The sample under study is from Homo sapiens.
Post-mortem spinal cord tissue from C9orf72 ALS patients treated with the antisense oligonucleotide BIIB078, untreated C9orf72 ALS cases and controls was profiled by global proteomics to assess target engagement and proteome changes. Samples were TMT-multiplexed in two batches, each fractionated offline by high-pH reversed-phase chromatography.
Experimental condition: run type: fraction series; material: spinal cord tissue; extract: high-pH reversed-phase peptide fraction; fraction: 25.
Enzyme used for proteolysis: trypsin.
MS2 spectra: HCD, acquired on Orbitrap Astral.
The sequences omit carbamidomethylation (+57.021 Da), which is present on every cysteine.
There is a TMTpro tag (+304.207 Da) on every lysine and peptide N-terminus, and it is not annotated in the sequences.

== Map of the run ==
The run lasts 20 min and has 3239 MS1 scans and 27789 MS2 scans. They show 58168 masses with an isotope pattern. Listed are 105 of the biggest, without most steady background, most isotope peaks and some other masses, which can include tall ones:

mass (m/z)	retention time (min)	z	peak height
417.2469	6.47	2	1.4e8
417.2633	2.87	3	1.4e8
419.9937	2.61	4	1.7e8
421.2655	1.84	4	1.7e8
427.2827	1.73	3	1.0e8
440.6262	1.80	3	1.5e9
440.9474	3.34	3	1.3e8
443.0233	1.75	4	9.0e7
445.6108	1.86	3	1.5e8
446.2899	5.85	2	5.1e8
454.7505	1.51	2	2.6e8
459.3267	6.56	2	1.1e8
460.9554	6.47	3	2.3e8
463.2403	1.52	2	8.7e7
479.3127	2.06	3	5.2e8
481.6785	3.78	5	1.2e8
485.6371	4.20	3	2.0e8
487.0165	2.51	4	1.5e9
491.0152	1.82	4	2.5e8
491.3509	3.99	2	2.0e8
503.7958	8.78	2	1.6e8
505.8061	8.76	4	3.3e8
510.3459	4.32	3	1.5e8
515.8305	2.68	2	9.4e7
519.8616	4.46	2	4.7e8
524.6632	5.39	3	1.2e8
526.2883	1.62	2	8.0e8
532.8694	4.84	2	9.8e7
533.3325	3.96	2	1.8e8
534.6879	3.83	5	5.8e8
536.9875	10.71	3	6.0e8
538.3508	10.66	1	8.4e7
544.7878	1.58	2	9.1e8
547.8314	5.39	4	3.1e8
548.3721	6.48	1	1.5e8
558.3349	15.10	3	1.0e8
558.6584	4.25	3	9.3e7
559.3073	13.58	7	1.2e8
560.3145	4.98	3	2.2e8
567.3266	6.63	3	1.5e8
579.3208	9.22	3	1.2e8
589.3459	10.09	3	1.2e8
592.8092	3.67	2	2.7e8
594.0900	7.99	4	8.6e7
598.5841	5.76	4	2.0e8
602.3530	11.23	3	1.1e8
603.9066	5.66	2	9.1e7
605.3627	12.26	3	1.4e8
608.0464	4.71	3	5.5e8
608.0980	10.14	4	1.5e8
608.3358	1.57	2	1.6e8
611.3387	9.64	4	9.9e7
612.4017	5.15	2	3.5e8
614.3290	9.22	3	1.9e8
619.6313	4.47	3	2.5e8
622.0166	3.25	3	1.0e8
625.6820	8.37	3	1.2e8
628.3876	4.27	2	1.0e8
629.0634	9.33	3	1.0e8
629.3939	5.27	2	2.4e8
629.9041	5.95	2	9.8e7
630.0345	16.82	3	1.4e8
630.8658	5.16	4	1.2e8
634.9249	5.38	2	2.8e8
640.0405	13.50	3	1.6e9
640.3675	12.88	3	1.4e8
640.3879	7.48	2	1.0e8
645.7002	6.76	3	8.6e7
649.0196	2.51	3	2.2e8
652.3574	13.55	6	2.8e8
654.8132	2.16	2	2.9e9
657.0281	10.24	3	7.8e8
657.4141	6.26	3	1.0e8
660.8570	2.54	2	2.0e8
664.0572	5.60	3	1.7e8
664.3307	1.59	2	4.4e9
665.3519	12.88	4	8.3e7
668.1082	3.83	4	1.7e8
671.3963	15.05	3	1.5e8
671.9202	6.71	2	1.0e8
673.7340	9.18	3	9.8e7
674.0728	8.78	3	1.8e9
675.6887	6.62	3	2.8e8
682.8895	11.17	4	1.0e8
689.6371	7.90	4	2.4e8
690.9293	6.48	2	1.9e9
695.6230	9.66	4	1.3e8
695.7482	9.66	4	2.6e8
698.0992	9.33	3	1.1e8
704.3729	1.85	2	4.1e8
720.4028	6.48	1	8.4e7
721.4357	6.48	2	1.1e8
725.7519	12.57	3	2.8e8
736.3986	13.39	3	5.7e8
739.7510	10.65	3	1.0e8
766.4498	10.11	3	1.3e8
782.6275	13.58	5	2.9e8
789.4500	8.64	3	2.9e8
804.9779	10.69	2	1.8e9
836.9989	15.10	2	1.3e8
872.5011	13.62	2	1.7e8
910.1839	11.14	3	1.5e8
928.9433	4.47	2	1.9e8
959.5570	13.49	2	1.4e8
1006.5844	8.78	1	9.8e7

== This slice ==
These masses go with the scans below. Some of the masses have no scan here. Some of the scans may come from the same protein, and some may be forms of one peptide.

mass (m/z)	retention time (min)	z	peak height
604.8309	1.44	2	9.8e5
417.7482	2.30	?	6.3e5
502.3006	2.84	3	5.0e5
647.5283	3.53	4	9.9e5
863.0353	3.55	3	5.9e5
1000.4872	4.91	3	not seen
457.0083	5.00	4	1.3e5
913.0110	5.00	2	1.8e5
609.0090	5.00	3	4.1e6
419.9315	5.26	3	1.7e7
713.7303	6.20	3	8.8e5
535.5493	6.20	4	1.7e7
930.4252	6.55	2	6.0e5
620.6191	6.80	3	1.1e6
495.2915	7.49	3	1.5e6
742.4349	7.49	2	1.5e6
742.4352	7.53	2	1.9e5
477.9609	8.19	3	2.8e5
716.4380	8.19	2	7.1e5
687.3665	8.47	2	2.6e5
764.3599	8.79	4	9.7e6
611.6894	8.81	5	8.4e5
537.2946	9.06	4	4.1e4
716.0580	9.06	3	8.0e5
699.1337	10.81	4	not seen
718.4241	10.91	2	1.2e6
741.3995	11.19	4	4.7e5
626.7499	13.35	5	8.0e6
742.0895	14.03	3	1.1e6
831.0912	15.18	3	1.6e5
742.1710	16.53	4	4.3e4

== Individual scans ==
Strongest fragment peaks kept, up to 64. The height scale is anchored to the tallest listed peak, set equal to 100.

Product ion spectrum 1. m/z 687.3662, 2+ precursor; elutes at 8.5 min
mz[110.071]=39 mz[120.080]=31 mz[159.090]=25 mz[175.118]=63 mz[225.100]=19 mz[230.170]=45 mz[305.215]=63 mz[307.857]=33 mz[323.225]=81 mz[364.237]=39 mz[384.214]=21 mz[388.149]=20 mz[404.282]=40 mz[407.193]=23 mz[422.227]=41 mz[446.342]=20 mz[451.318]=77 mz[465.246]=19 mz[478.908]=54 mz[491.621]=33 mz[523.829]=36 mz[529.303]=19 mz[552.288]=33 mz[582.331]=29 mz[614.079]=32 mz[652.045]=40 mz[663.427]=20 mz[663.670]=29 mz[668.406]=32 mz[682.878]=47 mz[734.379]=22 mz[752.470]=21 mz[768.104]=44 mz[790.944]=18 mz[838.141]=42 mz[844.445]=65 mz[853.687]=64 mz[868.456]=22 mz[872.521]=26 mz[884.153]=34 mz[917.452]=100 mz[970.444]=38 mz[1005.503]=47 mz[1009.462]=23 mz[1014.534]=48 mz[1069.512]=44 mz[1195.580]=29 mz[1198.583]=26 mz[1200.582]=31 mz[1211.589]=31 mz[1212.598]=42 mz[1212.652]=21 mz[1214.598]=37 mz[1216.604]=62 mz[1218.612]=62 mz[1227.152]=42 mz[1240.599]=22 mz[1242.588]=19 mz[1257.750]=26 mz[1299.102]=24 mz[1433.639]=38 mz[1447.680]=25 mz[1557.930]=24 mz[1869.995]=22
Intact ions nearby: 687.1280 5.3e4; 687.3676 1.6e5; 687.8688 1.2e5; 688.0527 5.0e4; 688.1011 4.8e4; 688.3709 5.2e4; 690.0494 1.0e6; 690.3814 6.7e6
Leading candidate: VYNWFANR (0.90)
Protein: Homeobox-containing protein 1 (HMBOX1, Q6NT76) (or a close relative)
Annotated peaks: 175.118: y1 +R, 970.444: y7, 404.282: b1 +V, 1014.534: b5, 120.080: immonium F, 159.090: immonium W, 305.215: tag ion

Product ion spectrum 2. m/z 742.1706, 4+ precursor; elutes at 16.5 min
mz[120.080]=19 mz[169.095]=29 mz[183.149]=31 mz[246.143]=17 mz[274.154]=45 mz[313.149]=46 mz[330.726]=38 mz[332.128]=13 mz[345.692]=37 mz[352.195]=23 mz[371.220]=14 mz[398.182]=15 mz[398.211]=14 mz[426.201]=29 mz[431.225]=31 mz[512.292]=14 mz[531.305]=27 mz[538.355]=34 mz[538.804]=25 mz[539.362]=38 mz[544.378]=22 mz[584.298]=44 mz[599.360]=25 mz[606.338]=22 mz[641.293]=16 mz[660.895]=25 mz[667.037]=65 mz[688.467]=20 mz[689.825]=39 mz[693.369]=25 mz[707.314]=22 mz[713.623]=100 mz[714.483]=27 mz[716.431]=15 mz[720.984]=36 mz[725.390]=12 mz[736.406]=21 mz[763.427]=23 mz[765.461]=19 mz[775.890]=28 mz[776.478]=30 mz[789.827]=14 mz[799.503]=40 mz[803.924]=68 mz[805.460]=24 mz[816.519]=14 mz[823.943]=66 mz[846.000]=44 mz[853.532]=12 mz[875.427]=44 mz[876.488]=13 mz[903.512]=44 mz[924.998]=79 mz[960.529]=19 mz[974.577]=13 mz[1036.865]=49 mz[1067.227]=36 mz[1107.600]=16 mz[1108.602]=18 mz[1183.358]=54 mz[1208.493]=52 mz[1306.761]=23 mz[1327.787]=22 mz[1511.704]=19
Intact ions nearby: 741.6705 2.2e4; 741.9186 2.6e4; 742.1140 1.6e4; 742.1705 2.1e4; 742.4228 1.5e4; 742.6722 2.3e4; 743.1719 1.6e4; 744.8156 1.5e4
Leading candidate: EATSIPGFPAEGAIPLPVDFLSK as its M+1 isotope (0.45)
Protein: Microtubule-associated protein tau (MAPT, P10636), if the peptide is right
Annotated peaks: 538.355: y2 +SK, 606.338: b3 +EAT, 693.369: b4 +S, 903.512: b6 +IP, 960.529: b7 +G, 1107.600: b8 +F, 120.080: immonium F, 539.362: y2 M+1, 1108.602: b8 M+1

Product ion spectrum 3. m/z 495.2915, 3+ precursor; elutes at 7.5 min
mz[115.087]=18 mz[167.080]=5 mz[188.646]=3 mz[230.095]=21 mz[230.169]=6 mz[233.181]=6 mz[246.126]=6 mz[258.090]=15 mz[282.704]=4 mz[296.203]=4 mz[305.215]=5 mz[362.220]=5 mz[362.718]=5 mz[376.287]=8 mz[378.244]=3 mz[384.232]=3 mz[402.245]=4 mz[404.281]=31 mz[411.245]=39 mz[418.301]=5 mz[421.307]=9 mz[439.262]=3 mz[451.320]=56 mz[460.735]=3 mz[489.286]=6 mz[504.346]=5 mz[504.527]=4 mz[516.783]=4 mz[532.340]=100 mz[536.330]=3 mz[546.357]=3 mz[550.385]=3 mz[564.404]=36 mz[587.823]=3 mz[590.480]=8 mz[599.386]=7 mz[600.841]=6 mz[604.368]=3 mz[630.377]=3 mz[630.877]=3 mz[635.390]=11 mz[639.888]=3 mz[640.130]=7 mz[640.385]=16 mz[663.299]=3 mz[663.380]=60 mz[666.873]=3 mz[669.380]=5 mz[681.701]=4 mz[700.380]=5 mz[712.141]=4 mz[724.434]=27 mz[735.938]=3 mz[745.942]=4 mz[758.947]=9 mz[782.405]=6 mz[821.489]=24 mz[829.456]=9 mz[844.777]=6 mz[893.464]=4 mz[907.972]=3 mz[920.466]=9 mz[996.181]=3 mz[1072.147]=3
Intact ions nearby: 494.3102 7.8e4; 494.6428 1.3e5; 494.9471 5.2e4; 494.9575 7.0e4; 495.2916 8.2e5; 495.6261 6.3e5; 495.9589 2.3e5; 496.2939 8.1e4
Leading candidate: VQMPCLK (0.99)
Protein: Protein AHNAK2 (AHNAK2, Q8IVF2)
Annotated peaks: 451.320: y1 +K, 564.404: y2 +L, 282.704: y2^2+, 724.434: y3 +C, 362.718: y3^2+, 821.489: y4 +P, 411.245: y4^2+, 404.281: b1 +V, 532.340: b2 +Q, 663.380: b3 +M, 920.466: b5 +PC, 376.287: a1, 504.346: a2, 635.390: a3, 489.286: precursor-H2O^3+, 230.095: internal-PC-CO, 258.090: internal-PC, 305.215: tag ion

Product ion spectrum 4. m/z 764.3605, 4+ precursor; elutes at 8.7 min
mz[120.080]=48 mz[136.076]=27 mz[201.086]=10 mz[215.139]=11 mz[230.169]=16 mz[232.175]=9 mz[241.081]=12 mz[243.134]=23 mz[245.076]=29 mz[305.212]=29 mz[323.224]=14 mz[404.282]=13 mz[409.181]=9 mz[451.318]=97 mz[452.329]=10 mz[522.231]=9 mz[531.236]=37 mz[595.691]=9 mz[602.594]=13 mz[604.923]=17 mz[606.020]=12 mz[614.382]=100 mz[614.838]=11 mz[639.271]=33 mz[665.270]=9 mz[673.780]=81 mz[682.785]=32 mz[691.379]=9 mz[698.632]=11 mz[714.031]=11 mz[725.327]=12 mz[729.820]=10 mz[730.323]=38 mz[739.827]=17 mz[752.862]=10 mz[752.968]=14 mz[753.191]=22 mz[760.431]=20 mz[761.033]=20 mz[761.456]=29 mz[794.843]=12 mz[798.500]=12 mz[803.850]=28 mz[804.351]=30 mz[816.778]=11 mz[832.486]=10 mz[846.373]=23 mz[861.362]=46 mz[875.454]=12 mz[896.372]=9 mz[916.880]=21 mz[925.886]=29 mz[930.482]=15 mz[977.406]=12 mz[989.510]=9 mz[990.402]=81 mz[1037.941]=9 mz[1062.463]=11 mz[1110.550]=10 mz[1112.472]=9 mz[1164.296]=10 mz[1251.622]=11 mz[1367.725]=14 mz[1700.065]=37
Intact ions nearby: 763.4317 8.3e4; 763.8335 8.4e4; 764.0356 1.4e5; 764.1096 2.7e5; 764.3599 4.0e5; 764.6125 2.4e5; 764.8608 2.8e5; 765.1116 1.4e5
Leading candidate: ECDHSQTDSLEDEEIEAFYK as its M+1 isotope (0.99)
Protein: 1-phosphatidylinositol 4,5-bisphosphate phosphodiesterase delta-1 (PLCD1, P51178)
Annotated peaks: 451.318: y1 +K, 614.382: y2 +Y, 761.456: y3 +F, 832.486: y4 +A, 846.373: b4, 531.236: b6^2+ +SQ, 639.271: b8^2+ +TD, 682.785: b9^2+ +S, 803.850: b11^2+ +LE, 861.362: b12^2+ +D, 925.886: b13^2+ +E, 990.402: b14^2+ +E, 522.231: b6-H2O^2+, 673.780: b9-H2O^2+, 730.323: b10-H2O^2+, 794.843: b11-H2O^2+, 916.880: b13-H2O^2+, 1037.941: b15-H2O^2+, 201.086: internal-EA, 215.139: internal-LE-CO, 243.134: internal-LE, 245.076: internal-ED, 120.080: immonium F, 136.076: immonium Y, 305.212: tag ion, 804.351: b11^2+ M+1

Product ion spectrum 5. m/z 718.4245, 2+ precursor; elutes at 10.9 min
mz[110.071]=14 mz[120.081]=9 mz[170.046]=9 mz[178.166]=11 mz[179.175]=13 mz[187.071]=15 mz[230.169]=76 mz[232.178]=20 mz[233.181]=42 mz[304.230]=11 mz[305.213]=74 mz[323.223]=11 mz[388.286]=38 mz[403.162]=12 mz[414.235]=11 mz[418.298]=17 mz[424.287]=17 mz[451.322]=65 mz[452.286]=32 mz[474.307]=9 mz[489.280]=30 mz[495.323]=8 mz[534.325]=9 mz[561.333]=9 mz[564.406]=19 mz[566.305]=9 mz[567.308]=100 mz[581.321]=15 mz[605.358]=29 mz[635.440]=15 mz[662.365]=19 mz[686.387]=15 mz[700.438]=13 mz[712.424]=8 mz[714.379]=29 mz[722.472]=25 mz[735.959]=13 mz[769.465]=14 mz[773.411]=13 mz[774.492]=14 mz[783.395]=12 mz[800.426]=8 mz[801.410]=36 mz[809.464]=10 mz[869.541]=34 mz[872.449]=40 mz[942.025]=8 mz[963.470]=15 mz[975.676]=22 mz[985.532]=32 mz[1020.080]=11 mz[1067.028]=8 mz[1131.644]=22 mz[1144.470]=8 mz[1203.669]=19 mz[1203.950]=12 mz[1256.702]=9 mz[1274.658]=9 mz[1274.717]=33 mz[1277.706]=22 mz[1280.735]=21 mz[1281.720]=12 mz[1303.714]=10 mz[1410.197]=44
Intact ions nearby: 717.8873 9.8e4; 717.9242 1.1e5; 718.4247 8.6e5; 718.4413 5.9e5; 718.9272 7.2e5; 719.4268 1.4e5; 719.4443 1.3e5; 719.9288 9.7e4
Leading candidate: FDFSALK (0.99)
Protein: Phosphoglucomutase-1 (PGM1, P36871)
Annotated peaks: 451.322: y1 +K, 564.406: y2 +L, 635.440: y3 +A, 722.472: y4 +S, 869.541: y5 +F, 452.286: b1 +F, 567.308: b2 +D, 714.379: b3 +F, 801.410: b4 +S, 872.449: b5 +A, 985.532: b6 +L, 783.395: b4-H2O, 424.287: a1, 686.387: a3, 773.411: a4, 120.081: immonium F, 305.213: tag ion

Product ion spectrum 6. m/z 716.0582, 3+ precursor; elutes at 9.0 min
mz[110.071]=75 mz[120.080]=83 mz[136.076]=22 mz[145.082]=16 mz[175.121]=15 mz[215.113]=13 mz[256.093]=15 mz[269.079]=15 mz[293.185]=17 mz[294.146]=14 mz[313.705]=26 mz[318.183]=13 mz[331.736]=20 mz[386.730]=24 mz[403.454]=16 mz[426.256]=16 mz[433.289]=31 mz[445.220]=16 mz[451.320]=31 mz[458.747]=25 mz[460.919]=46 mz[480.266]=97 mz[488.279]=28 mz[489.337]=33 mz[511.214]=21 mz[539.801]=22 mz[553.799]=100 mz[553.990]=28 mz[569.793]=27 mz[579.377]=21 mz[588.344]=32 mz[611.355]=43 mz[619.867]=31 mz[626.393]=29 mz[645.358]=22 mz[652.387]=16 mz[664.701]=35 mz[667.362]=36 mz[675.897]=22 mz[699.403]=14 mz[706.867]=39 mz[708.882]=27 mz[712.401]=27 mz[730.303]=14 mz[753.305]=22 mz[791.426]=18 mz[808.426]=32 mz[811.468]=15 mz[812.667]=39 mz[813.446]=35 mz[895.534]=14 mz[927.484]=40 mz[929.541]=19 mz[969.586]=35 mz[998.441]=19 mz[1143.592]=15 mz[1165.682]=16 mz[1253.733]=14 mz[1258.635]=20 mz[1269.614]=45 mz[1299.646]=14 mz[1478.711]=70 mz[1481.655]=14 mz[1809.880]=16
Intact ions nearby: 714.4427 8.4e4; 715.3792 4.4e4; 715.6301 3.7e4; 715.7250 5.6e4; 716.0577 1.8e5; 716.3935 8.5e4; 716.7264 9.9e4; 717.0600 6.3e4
Leading candidate: ALHFGEFLNTTCK (0.99)
Protein: Maestro heat-like repeat-containing protein family member 1 (MROH1, Q8NDA8)
Annotated peaks: 451.320: y1 +K, 611.355: y2 +C, 712.401: y3 +T, 813.446: y4 +T, 927.484: y5 +N, 489.337: b2 +AL, 626.393: b3 +H, 313.705: b3^2+, 480.266: b6^2+ +FGE, 553.799: b7^2+ +F, 667.362: b9^2+ +LN, 1299.646: y8-NH3, 708.882: b10-H2O^2+, 110.071: immonium H, 120.080: immonium F

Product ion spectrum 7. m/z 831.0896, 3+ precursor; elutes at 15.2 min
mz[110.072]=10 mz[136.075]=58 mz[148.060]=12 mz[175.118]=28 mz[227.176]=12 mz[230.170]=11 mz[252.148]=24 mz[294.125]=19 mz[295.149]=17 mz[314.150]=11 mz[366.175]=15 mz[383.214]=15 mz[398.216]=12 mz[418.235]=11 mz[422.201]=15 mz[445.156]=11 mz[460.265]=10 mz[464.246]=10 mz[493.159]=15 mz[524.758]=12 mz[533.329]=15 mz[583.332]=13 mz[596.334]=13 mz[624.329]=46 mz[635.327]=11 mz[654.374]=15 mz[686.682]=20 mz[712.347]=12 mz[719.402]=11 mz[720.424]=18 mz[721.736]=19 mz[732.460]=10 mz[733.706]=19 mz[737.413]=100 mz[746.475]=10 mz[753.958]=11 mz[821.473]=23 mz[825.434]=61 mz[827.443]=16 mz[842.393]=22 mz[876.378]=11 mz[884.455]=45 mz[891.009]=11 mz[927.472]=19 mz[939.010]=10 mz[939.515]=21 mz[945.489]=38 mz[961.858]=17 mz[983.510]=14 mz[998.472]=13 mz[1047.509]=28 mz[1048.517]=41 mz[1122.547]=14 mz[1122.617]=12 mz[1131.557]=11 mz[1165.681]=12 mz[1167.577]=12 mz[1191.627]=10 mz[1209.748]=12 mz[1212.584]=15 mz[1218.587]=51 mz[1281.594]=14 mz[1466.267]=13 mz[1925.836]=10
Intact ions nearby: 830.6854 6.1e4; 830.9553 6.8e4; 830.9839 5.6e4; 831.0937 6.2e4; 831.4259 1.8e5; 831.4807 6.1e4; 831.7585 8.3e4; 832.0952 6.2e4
Leading candidate: DGFLM[+15.9949]YLLSADGSAFSLAHR (0.99)
Protein: 1-phosphatidylinositol 4,5-bisphosphate phosphodiesterase delta-1 (PLCD1, P51178)
Annotated peaks: 175.118: y1 +R, 383.214: y3 +AH, 583.332: y5 +SL, 945.489: y9, 1131.557: y11 +AD, 1218.587: y12 +S, 624.329: b3 +DGF, 737.413: b4 +L, 884.455: b5 +M[+15.9949], 1047.509: b6 +Y, 295.149: y2-NH3, 927.472: y9-H2O, 464.246: y9-H2O^2+, 719.402: b4-H2O, 983.510: b6-CH4SO, 596.334: a3, 227.176: internal-LL, 110.072: immonium H, 136.075: immonium Y

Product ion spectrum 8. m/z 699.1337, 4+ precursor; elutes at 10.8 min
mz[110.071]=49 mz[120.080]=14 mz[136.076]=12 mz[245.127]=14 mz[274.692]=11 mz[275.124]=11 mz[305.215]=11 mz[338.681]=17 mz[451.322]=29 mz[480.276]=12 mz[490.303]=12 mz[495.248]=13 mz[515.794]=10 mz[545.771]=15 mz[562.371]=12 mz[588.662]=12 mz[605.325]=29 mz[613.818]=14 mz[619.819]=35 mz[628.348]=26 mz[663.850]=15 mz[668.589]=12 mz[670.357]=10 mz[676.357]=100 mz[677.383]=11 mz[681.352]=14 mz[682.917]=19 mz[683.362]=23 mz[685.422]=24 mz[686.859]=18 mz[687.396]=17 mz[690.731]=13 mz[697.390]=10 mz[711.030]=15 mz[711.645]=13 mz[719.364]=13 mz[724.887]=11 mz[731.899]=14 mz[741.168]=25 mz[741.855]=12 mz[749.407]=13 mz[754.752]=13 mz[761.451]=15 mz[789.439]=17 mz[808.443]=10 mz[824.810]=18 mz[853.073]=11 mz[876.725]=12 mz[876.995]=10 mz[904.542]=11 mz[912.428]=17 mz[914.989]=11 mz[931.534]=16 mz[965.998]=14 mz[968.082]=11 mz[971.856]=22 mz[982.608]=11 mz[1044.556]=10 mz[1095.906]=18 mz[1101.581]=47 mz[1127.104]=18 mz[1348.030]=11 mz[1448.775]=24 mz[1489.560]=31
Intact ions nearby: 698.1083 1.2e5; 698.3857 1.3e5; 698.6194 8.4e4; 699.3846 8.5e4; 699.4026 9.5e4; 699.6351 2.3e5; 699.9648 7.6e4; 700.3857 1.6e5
Leading candidate: GGADALLGAPFAPLHGGGSLHYALAR (0.90)
Protein: Neurofilament heavy polypeptide (NEFH, P12036)
Annotated peaks: 1044.556: y10, 1101.581: y11 +G, 619.819: y12^2+ +H, 1448.775: y14 +PL, 724.887: y14^2+, 490.303: b3 +GGA, 605.325: b4 +D, 676.357: b5 +A, 789.439: b6 +L, 761.451: a6, 110.071: immonium H, 120.080: immonium F, 136.076: immonium Y, 305.215: tag ion

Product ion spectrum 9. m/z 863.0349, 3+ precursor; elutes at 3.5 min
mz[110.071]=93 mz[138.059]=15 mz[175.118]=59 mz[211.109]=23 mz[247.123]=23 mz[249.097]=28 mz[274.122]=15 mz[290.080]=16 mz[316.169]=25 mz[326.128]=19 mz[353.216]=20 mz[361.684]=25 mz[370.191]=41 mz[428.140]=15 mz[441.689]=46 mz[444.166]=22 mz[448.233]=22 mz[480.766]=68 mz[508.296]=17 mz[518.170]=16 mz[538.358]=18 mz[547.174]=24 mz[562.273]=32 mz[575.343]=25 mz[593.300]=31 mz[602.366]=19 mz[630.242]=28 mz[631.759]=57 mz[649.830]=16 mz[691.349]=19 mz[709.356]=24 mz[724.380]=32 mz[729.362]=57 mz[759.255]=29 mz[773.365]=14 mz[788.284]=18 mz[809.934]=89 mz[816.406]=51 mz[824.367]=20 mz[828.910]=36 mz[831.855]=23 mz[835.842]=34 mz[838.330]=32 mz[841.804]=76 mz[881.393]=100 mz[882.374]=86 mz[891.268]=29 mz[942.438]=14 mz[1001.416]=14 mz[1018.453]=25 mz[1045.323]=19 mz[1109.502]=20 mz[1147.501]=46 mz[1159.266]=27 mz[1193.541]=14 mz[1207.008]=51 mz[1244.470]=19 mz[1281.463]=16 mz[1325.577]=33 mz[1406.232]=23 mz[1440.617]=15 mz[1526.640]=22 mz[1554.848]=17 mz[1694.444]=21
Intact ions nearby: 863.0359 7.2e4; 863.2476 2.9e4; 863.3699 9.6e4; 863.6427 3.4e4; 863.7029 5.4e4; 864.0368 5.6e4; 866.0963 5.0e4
Leading candidate: AGCECLNESDEHGFDNCLR (0.99)
Protein: Thioredoxin-like protein 1 (TXNL1, O43396)
Annotated peaks: 175.118: y1 +R, 448.233: y3 +CL, 562.273: y4 +N, 824.367: y6 +FD, 881.393: y7 +G, 1018.453: y8 +H, 1147.501: y9 +E, 631.759: y10^2+ +D, 593.300: b3 +AGC, 882.374: b5 +EC, 1109.502: b7 +LN, 1325.577: b9 +ES, 1440.617: b10 +D, 1207.008: b18^2+, 1001.416: y8-NH3, 110.071: immonium H

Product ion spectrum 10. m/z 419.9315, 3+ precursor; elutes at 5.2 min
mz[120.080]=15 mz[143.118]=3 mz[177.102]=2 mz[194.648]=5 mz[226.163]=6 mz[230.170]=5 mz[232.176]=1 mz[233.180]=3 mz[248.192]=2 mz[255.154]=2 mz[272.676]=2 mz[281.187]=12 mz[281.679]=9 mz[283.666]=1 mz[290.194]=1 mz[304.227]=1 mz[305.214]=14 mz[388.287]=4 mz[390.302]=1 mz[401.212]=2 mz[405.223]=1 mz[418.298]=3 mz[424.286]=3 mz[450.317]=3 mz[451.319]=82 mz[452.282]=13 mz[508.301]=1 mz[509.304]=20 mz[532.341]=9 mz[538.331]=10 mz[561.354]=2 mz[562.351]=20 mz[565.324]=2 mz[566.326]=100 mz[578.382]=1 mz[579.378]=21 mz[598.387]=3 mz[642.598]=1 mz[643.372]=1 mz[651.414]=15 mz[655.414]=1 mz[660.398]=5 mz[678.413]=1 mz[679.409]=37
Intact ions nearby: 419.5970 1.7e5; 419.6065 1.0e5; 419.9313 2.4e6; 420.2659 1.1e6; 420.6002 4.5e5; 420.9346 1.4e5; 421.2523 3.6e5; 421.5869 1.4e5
Leading candidate: no confident match

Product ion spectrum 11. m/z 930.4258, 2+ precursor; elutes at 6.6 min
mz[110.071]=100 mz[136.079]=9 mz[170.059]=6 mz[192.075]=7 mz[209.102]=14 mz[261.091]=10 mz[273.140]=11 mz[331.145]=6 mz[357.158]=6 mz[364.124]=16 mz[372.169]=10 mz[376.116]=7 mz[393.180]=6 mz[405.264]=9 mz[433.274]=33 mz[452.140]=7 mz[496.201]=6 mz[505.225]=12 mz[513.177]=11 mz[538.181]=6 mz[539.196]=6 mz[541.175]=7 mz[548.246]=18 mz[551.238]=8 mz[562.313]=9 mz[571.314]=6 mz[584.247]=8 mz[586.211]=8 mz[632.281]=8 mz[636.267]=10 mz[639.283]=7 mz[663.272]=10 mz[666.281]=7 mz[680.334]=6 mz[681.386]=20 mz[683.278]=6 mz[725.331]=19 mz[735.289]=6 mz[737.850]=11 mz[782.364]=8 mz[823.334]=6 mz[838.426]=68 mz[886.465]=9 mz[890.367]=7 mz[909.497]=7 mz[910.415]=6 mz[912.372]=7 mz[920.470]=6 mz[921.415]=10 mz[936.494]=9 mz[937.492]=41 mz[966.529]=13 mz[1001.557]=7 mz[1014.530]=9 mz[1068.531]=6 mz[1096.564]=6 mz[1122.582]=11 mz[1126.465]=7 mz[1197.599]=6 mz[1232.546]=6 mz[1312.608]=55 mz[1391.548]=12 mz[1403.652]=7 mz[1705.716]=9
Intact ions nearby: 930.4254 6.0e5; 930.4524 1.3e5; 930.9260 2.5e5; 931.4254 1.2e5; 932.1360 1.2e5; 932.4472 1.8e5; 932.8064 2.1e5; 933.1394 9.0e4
Leading candidate: QEFEVMEDHAGTY (0.99)
Protein: Microtubule-associated protein tau (MAPT, P10636)
Annotated peaks: 548.246: y5, 663.272: y6 +D, 433.274: b1 +Q, 562.313: b2 +E, 838.426: b4 +FE, 937.492: b5 +V, 1068.531: b6 +M, 1197.599: b7 +E, 1312.608: b8 +D, 725.331: b9^2+ +H, 393.180: y4-H2O, 920.470: b5-NH3, 681.386: a3, 909.497: a5, 921.415: precursor-H2O^2+, 209.102: internal-HA, 261.091: internal-ME, 376.116: internal-MED, 505.225: internal-EFEV, 513.177: internal-MEDH, 110.071: immonium H

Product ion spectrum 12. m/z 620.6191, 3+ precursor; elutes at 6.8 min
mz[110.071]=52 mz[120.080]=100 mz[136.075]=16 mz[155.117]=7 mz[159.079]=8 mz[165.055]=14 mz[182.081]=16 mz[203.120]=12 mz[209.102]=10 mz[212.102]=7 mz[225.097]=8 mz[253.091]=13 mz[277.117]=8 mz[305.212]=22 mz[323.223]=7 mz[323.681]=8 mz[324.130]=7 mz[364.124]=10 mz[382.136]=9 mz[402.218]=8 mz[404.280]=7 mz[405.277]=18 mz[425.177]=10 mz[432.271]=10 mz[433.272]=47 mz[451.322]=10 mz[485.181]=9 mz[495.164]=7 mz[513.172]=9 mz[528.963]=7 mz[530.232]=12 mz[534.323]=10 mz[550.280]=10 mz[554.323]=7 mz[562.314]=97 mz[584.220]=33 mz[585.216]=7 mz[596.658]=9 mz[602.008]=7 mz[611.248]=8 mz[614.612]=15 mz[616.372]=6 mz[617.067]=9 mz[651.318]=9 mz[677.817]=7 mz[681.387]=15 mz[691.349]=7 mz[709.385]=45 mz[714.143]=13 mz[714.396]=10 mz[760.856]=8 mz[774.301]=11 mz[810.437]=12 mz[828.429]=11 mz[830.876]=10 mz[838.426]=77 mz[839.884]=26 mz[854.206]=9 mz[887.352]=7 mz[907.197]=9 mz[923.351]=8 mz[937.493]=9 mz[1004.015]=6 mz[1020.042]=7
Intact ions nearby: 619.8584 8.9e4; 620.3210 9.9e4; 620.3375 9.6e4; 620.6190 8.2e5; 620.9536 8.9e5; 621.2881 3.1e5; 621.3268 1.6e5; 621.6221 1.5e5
The same neutral mass as scan 11, at another charge and at about the same time. The peaks in common include that scan's b1, b2, b4 and b5.
Leading candidate: QEFEVMEDHAGTY (0.99)
Protein: Microtubule-associated protein tau (MAPT, P10636)
Annotated peaks: 182.081: y1 +Y, 923.351: y8, 433.272: b1 +Q, 562.314: b2 +E, 709.385: b3 +F, 838.426: b4 +E, 937.493: b5 +V, 760.856: b10^2+, 839.884: b12^2+ +GT, 530.232: y5-H2O, 774.301: y7-H2O, 830.876: b12-H2O^2+, 405.277: a1, 534.323: a2, 681.387: a3, 614.612: precursor-H2O^3+, 209.102: internal-HA, 225.097: internal-DH-CO, 253.091: internal-DH, 277.117: internal-EF, 324.130: internal-DHA, 364.124: internal-EDH-H2O, 382.136: internal-EDH, 513.172: internal-MEDH, 110.071: immonium H, 120.080: immonium F, 136.075: immonium Y, 305.212: tag ion

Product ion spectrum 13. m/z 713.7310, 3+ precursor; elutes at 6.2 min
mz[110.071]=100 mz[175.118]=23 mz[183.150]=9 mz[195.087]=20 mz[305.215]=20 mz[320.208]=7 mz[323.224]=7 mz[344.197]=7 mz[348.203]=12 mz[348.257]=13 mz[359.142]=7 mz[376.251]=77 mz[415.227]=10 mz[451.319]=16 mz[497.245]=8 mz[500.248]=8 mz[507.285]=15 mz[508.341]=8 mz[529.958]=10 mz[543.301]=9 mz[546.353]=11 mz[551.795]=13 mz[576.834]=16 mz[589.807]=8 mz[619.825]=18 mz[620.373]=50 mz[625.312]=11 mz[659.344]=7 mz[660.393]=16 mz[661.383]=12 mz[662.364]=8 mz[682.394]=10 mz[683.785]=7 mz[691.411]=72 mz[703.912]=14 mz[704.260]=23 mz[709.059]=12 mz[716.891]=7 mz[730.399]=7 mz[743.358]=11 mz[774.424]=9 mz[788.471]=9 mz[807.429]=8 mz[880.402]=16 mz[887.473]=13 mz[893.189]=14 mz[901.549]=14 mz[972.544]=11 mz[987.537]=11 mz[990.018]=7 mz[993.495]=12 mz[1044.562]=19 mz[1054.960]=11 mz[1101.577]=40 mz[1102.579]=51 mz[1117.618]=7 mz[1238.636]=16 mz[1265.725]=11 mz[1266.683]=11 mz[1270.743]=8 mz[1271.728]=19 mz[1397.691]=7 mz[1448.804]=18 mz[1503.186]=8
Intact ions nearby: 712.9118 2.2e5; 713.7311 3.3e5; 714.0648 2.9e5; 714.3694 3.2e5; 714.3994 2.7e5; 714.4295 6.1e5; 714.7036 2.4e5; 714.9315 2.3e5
Against scan 8, this peptide measures about 654.33 Da lighter. The peaks in common include that scan's y10, y11 and y12^2+.
Leading candidate: APFAPLHGGGSLHYALAR (0.99)
Protein: Neurofilament heavy polypeptide (NEFH, P12036)
Annotated peaks: 175.118: y1 +R, 730.399: y6, 987.537: y9 +GSL, 1044.562: y10 +G, 1101.577: y11 +G, 1238.636: y12 +H, 619.825: y12^2+, 376.251: b1 +A, 620.373: b3 +PF, 691.411: b4 +A, 788.471: b5 +P, 901.549: b6 +L, 576.834: b9^2+ +HGG, 348.257: a1, 195.087: internal-HG, 348.203: internal-PLH, 110.071: immonium H, 305.215: tag ion, 1102.579: y11 M+1

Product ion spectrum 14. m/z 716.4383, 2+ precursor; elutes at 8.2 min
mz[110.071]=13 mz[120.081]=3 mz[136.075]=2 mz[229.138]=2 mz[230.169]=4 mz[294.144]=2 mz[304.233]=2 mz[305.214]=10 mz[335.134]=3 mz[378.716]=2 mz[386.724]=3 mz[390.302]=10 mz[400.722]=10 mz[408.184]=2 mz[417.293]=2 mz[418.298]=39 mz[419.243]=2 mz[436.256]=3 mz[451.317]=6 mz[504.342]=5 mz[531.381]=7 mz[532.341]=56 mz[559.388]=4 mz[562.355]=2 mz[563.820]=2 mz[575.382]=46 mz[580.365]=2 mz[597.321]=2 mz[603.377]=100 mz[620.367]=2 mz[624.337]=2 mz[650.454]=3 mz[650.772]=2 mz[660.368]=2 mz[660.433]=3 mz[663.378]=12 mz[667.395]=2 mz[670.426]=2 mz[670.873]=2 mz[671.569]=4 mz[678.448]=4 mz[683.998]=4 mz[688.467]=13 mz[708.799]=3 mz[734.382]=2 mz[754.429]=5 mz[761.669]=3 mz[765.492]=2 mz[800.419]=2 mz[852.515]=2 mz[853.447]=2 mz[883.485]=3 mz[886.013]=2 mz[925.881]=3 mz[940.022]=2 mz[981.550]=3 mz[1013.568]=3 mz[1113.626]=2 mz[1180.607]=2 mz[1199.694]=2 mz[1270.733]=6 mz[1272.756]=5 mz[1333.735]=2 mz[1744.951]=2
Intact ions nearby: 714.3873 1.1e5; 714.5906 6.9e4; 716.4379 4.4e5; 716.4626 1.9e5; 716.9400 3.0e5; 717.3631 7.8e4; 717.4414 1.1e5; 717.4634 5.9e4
Leading candidate: LLFSSEK (0.99)
Protein: Ubiquitin carboxyl-terminal hydrolase MINDY-3 (MINDY3, Q9H8M7)
Annotated peaks: 451.317: y1 +K, 580.365: y2 +E, 667.395: y3 +S, 754.429: y4 +S, 418.298: b1 +L, 531.381: b2 +L, 678.448: b3 +F, 765.492: b4 +S, 852.515: b5 +S, 981.550: b6 +E, 562.355: y2-H2O, 883.485: y5-H2O, 660.433: b3-H2O, 390.302: a1, 650.454: a3, 120.081: immonium F, 305.214: tag ion

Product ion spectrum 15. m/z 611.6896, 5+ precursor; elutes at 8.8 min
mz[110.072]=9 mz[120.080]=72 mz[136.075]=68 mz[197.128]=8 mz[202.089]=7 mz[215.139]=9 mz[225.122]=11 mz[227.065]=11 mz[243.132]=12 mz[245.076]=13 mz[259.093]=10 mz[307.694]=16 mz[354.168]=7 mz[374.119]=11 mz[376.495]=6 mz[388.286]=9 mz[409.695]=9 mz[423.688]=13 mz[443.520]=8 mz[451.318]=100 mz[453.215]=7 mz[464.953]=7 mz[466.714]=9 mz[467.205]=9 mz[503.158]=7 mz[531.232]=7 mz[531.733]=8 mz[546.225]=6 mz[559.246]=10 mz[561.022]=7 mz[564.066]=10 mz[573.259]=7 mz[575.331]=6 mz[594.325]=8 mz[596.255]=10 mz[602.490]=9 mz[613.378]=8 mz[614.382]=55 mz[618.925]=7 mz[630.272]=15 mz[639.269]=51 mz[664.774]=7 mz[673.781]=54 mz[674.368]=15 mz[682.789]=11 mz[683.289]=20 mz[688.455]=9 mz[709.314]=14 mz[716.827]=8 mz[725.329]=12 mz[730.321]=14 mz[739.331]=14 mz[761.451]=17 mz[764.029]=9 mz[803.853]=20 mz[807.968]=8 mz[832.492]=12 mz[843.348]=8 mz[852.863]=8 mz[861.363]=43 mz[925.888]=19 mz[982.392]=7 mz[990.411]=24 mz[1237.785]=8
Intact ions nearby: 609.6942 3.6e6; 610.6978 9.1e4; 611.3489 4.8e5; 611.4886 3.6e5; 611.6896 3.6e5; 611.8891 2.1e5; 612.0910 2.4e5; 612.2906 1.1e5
Leading candidate: ECDHSQTDSLEDEEIEAFYK as its M+1 isotope (0.99)
Protein: 1-phosphatidylinositol 4,5-bisphosphate phosphodiesterase delta-1 (PLCD1, P51178)
Annotated peaks: 451.318: y1 +K, 614.382: y2 +Y, 307.694: y2^2+, 761.451: y3 +F, 832.492: y4 +A, 709.314: b3 +ECD, 423.688: b4^2+ +H, 467.205: b5^2+ +S, 531.232: b6^2+ +Q, 639.269: b8^2+ +TD, 682.789: b9^2+ +S, 739.331: b10^2+ +L, 803.853: b11^2+ +E, 861.363: b12^2+ +D, 925.888: b13^2+ +E, 990.411: b14^2+ +E, 630.272: b8-H2O^2+, 673.781: b9-H2O^2+, 730.321: b10-H2O^2+, 852.863: b12-NH3^2+, 215.139: internal-LE-CO, 225.122: internal-LE-H2O, 227.065: internal-ED-H2O, 243.132: internal-LE, 245.076: internal-ED, 259.093: internal-EE, 374.119: internal-EDE, 503.158: internal-EDEE, 110.072: immonium H, 120.080: immonium F, 136.075: immonium Y, 531.733: b6^2+ M+1, 683.289: b9^2+ M+1

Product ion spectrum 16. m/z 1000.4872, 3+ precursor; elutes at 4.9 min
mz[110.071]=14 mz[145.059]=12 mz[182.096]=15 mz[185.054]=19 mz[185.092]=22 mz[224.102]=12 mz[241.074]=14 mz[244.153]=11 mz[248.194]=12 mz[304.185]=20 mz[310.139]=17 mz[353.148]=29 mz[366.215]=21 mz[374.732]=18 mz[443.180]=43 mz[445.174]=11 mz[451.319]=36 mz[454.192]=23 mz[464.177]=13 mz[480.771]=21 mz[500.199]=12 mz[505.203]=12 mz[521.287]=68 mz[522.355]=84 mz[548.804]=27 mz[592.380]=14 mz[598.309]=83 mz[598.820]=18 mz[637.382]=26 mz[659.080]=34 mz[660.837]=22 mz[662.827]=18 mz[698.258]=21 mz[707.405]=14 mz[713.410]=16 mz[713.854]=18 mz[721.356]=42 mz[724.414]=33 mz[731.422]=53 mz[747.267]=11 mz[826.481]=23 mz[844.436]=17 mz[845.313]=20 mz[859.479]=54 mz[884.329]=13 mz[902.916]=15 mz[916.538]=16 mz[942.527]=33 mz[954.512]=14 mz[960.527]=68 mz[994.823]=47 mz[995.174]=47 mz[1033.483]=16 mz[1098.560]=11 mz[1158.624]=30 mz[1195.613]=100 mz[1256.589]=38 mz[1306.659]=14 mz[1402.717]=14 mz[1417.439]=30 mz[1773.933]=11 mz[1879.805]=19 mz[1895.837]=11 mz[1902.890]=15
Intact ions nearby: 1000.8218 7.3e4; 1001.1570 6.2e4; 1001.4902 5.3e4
Leading candidate: ESPLQTPTEDGSEEPGSETSDAK (0.99)
Protein: Microtubule-associated protein tau (MAPT, P10636)
Annotated peaks: 451.319: y1 +K, 522.355: y2 +A, 637.382: y3 +D, 724.414: y4 +S, 954.512: y6 +ET, 1098.560: y8 +GS, 1195.613: y9 +P, 598.309: y9^2+, 662.827: y10^2+ +E, 521.287: b2 +ES, 731.422: b4 +PL, 859.479: b5 +Q, 960.527: b6 +T, 1158.624: b8 +PT, 1402.717: b10 +ED, 1306.659: y10-H2O, 713.410: b4-H2O, 942.527: b6-H2O, 994.823: precursor-NH3^3+, 145.059: internal-GS, 185.092: internal-SP, 500.199: internal-PTEDG

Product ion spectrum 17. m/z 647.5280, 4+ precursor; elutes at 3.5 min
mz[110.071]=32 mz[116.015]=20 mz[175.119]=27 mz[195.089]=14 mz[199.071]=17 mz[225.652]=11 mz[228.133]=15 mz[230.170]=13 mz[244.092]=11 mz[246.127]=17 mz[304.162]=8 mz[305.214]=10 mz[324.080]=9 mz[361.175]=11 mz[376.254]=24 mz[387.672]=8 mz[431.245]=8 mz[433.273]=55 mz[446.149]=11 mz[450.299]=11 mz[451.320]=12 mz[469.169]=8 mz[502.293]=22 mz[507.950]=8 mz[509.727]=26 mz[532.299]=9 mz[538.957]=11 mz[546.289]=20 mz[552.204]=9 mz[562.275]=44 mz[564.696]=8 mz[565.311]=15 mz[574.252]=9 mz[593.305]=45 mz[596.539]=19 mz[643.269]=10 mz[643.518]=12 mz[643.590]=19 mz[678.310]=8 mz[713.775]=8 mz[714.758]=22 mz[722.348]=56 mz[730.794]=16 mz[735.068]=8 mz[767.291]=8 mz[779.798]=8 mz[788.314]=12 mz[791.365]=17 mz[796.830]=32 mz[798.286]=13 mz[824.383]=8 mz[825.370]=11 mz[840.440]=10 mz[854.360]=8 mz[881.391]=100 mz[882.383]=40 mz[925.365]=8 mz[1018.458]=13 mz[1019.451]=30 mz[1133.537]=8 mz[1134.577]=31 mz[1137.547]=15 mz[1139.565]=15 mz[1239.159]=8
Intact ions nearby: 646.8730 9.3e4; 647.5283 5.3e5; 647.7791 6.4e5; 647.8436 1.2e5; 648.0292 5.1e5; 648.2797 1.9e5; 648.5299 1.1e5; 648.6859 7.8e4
Same neutral mass as scan 9, at another charge and at about the same time. The peaks in common include scan 9's b3, b5, y1, y4, y6, y7 and y8.
Leading candidate: AGCECLNESDEHGFDNCLR (0.99)
Protein: Thioredoxin-like protein 1 (TXNL1, O43396)
Annotated peaks: 175.119: y1 +R, 562.275: y4 +NCL, 824.383: y6 +FD, 881.391: y7 +G, 1018.458: y8 +H, 509.727: y8^2+, 574.252: y9^2+ +E, 796.830: y13^2+, 376.254: b1 +A, 433.273: b2 +G, 593.305: b3 +C, 722.348: b4 +E, 882.383: b5 +C, 730.794: y12-H2O^2+, 788.314: y13-NH3^2+, 565.311: a3, 643.269: precursor-NH3^4+, 195.089: internal-HG, 228.133: internal-LN, 244.092: internal-NE, 446.149: internal-NESD, 469.169: internal-SDEH, 110.071: immonium H, 305.214: tag ion, 643.518: precursor-NH3^4+ M+1

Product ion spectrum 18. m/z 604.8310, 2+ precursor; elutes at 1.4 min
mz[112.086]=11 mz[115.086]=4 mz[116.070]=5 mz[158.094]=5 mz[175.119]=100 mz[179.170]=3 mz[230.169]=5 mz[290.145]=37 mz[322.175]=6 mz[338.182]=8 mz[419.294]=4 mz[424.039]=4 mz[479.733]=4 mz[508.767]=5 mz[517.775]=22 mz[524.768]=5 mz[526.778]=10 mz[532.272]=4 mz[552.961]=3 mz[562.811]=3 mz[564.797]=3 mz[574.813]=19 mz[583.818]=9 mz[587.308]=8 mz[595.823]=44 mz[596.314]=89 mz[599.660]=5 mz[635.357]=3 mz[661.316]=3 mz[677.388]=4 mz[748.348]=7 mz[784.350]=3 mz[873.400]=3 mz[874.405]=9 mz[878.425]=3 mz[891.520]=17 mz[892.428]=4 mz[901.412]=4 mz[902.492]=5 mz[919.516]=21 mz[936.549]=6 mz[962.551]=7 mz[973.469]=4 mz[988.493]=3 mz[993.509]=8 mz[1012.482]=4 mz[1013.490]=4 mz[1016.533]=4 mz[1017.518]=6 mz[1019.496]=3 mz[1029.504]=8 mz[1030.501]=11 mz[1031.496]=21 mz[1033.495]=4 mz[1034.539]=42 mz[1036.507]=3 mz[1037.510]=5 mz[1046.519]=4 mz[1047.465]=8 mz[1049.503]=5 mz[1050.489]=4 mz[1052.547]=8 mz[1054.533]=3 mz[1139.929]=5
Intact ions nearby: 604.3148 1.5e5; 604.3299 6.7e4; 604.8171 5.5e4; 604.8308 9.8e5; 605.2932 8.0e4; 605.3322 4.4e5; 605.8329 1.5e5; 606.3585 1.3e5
Leading candidate: RSELEDR (0.95)
Protein: Neurofilament heavy polypeptide (NEFH, P12036)
Annotated peaks: 175.119: y1 +R, 290.145: y2 +D, 532.272: y4 +LE, 661.316: y5 +E, 748.348: y6 +S, 677.388: b3 +RSE, 919.516: b5 +LE, 1034.539: b6 +D, 517.775: b6^2+, 158.094: y1-NH3, 902.492: b5-NH3, 1016.533: b6-H2O, 1017.518: b6-NH3, 508.767: b6-H2O^2+, 891.520: a5, 595.823: precursor-H2O^2+, 596.314: precursor-NH3^2+, 112.086: immonium R-NH3

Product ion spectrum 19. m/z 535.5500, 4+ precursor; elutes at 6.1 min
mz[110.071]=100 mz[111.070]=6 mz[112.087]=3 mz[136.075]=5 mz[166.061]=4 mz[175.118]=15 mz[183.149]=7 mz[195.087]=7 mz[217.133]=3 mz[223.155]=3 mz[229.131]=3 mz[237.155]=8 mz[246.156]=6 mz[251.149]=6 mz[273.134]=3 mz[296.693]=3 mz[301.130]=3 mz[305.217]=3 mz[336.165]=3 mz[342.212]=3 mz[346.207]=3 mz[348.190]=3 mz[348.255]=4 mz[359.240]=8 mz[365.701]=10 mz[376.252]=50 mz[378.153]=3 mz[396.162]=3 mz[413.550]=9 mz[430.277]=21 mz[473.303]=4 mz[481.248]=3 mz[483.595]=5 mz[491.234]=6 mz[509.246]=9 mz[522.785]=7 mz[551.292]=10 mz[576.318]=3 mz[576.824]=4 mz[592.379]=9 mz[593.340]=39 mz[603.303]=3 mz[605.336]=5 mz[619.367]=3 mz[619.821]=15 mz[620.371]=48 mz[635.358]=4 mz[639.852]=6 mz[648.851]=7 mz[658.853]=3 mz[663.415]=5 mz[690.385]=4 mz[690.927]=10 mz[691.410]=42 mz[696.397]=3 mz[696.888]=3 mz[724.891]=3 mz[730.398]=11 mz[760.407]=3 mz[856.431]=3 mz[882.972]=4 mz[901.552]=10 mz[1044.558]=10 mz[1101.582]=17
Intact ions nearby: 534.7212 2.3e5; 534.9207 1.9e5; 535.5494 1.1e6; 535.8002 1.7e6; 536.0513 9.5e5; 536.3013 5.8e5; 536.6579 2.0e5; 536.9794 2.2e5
Same neutral mass as scan 13, in a different charge state and at about the same time. Recurring here: scan 13's b4, b6, b9^2+, y1, y6, y10, y11 and y12^2+.
Leading candidate: APFAPLHGGGSLHYALAR (0.99)
Protein: Neurofilament heavy polypeptide (NEFH, P12036)
Annotated peaks: 175.118: y1 +R, 246.156: y2 +A, 359.240: y3 +L, 430.277: y4 +A, 593.340: y5 +Y, 730.398: y6 +H, 365.701: y6^2+, 1044.558: y10, 522.785: y10^2+, 1101.582: y11 +G, 551.292: y11^2+, 619.821: y12^2+ +H, 413.550: y12^3+, 724.891: y14^2+ +PL, 483.595: y14^3+, 760.407: y15^2+ +A, 376.252: b1 +A, 473.303: b2 +P, 620.371: b3 +F, 691.410: b4 +A, 901.552: b6 +PL, 576.824: b9^2+ +HGG, 605.336: b10^2+ +G, 648.851: b11^2+ +S, 229.131: y2-NH3, 342.212: y3-NH3, 576.318: y5-NH3, 639.852: b11-H2O^2+, 696.397: b12-H2O^2+, 348.255: a1, 592.379: a3, 663.415: a4, 195.087: internal-HG, 223.155: internal-LH-CO, 251.149: internal-LH, 273.134: internal-HY-CO, 301.130: internal-HY, 348.190: internal-YAL, 110.071: immonium H, 112.087: immonium R-NH3, 136.075: immonium Y

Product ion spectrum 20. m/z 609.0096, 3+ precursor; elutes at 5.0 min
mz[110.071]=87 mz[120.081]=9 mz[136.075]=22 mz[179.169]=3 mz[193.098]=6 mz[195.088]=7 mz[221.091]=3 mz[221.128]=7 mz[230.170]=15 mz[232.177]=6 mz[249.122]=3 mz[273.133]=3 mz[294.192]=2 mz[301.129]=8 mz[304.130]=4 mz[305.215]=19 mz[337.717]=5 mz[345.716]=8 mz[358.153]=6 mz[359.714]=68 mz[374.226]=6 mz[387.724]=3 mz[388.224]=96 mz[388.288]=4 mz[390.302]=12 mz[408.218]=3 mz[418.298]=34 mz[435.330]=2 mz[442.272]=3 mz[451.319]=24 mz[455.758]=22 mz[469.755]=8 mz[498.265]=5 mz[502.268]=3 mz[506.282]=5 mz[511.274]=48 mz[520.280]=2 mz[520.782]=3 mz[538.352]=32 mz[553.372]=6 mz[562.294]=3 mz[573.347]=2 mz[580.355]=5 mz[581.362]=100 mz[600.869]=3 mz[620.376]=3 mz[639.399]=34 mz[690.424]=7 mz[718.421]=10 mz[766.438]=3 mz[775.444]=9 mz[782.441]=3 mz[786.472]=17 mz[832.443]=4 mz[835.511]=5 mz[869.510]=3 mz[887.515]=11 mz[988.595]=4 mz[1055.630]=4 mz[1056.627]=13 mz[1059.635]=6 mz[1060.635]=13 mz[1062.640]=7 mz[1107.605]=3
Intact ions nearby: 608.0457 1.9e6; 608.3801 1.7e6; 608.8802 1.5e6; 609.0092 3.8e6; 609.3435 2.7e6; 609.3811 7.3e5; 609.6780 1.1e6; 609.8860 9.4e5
Leading candidate: IYHGYTFTSK (0.99)
Protein: 1-phosphatidylinositol 4,5-bisphosphate phosphodiesterase delta-1 (PLCD1, P51178)
Annotated peaks: 451.319: y1 +K, 538.352: y2 +S, 639.399: y3 +T, 786.472: y4 +F, 887.515: y5 +T, 1107.605: y7 +GY, 418.298: b1 +I, 581.362: b2 +Y, 718.421: b3 +H, 359.714: b3^2+, 775.444: b4 +G, 388.224: b4^2+, 469.755: b5^2+ +Y, 520.280: b6^2+ +T, 869.510: y5-H2O, 511.274: b6-H2O^2+, 390.302: a1, 553.372: a2, 690.424: a3, 193.098: internal-GY-CO, 195.088: internal-HG, 221.091: internal-GY, 221.128: internal-TF-CO, 249.122: internal-TF, 273.133: internal-YH-CO, 301.129: internal-YH, 358.153: internal-YHG, 110.071: immonium H, 120.081: immonium F, 136.075: immonium Y, 305.215: tag ion, 520.782: b6^2+ M+1

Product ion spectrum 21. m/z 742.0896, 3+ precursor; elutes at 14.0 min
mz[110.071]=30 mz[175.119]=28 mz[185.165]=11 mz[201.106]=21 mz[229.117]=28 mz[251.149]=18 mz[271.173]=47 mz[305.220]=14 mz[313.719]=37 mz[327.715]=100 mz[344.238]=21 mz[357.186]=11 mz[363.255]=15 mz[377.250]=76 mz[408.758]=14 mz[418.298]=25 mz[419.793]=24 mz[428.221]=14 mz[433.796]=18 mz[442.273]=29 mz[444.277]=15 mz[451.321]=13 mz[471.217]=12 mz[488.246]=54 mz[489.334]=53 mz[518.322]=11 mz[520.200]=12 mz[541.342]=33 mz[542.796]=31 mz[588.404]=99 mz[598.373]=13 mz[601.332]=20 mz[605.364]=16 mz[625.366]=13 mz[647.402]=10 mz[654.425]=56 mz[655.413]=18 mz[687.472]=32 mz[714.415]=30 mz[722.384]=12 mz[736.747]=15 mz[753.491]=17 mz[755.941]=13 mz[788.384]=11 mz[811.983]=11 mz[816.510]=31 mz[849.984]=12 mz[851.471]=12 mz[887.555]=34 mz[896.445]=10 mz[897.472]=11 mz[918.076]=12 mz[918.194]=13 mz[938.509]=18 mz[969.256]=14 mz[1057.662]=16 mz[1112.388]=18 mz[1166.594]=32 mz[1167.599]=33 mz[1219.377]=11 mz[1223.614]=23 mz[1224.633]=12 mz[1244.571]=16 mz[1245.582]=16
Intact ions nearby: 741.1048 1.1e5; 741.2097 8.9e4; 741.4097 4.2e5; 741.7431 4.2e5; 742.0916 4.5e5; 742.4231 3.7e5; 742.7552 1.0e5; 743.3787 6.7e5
Leading candidate: LAVVEALGPMSHLLPSER as its M+1 isotope (0.99)
Protein: Maestro heat-like repeat-containing protein family member 1 (MROH1, Q8NDA8)
Annotated peaks: 175.119: y1 +R, 488.246: y4 +PSE, 601.332: y5 +L, 714.415: y6 +L, 851.471: y7 +H, 938.509: y8 +S, 1166.594: y10 +PM, 1223.614: y11 +G, 418.298: b1 +L, 489.334: b2 +A, 588.404: b3 +V, 687.472: b4 +V, 816.510: b5 +E, 887.555: b6 +A, 1057.662: b8 +LG, 471.217: y4-NH3, 110.071: immonium H, 1167.599: y10 M+1

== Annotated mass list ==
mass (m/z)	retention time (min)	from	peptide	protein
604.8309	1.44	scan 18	RSELEDR	NEFH
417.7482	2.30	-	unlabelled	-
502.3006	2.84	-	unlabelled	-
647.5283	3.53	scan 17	AGCECLNESDEHGFDNCLR	TXNL1
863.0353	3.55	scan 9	AGCECLNESDEHGFDNCLR	TXNL1
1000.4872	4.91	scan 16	ESPLQTPTEDGSEEPGSETSDAK	MAPT
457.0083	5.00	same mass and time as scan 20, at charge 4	IYHGYTFTSK	PLCD1
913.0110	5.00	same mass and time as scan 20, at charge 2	IYHGYTFTSK	PLCD1
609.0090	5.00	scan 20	IYHGYTFTSK	PLCD1
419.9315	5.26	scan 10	unlabelled	-
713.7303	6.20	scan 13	APFAPLHGGGSLHYALAR	NEFH
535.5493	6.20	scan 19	APFAPLHGGGSLHYALAR	NEFH
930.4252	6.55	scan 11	QEFEVMEDHAGTY	MAPT
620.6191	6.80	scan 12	QEFEVMEDHAGTY	MAPT
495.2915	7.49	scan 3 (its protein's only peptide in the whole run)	VQMPCLK	AHNAK2 (rests on one peptide)
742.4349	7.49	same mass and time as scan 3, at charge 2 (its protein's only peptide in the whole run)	VQMPCLK	AHNAK2 (rests on one peptide)
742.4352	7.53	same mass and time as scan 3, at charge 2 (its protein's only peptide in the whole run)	VQMPCLK	AHNAK2 (rests on one peptide)
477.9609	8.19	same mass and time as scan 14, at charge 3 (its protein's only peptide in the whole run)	LLFSSEK	MINDY3 (rests on one peptide)
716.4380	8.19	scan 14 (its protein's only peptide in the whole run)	LLFSSEK	MINDY3 (rests on one peptide)
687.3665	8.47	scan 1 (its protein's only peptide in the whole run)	VYNWFANR	HMBOX1 (or a close relative) (rests on one peptide)
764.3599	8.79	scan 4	ECDHSQTDSLEDEEIEAFYK as its M+1 isotope	PLCD1
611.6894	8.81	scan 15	ECDHSQTDSLEDEEIEAFYK as its M+1 isotope	PLCD1
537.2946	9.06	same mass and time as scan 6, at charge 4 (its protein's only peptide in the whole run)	ALHFGEFLNTTCK	MROH1 (rests on one peptide)
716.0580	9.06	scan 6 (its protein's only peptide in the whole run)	ALHFGEFLNTTCK	MROH1 (rests on one peptide)
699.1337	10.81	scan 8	GGADALLGAPFAPLHGGGSLHYALAR	NEFH
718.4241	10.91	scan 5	FDFSALK	PGM1
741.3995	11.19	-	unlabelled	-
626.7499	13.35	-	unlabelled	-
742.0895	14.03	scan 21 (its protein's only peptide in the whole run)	LAVVEALGPMSHLLPSER as its M+1 isotope	MROH1 (rests on one peptide)
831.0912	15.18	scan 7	DGFLM[+15.9949]YLLSADGSAFSLAHR	PLCD1
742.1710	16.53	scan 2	EATSIPGFPAEGAIPLPVDFLSK as its M+1 isotope (only a guess)	MAPT, if the peptide is right

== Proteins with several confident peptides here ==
- Scans 4, 7, 15 and 20: 3 peptides of 1-phosphatidylinositol 4,5-bisphosphate phosphodiesterase delta-1 (PLCD1, P51178). These scans cover residues 187-206, 273-292 and 354-363 of its 756 residues.
- Scans 6 and 21: 2 peptides of Maestro heat-like repeat-containing protein family member 1 (MROH1, Q8NDA8). These scans cover residues 241-258 and 1543-1555 of its 1641 residues.
- Scans 8, 13, 18 and 19: 3 peptides of Neurofilament heavy polypeptide (NEFH, P12036). These scans cover residues 5-30 and 346-352 of its 1020 residues.
- Scans 11, 12 and 16: 2 peptides of Microtubule-associated protein tau (MAPT, P10636). These scans cover residues 6-18 and 45-67 of its 758 residues. Scan 2 may belong here too.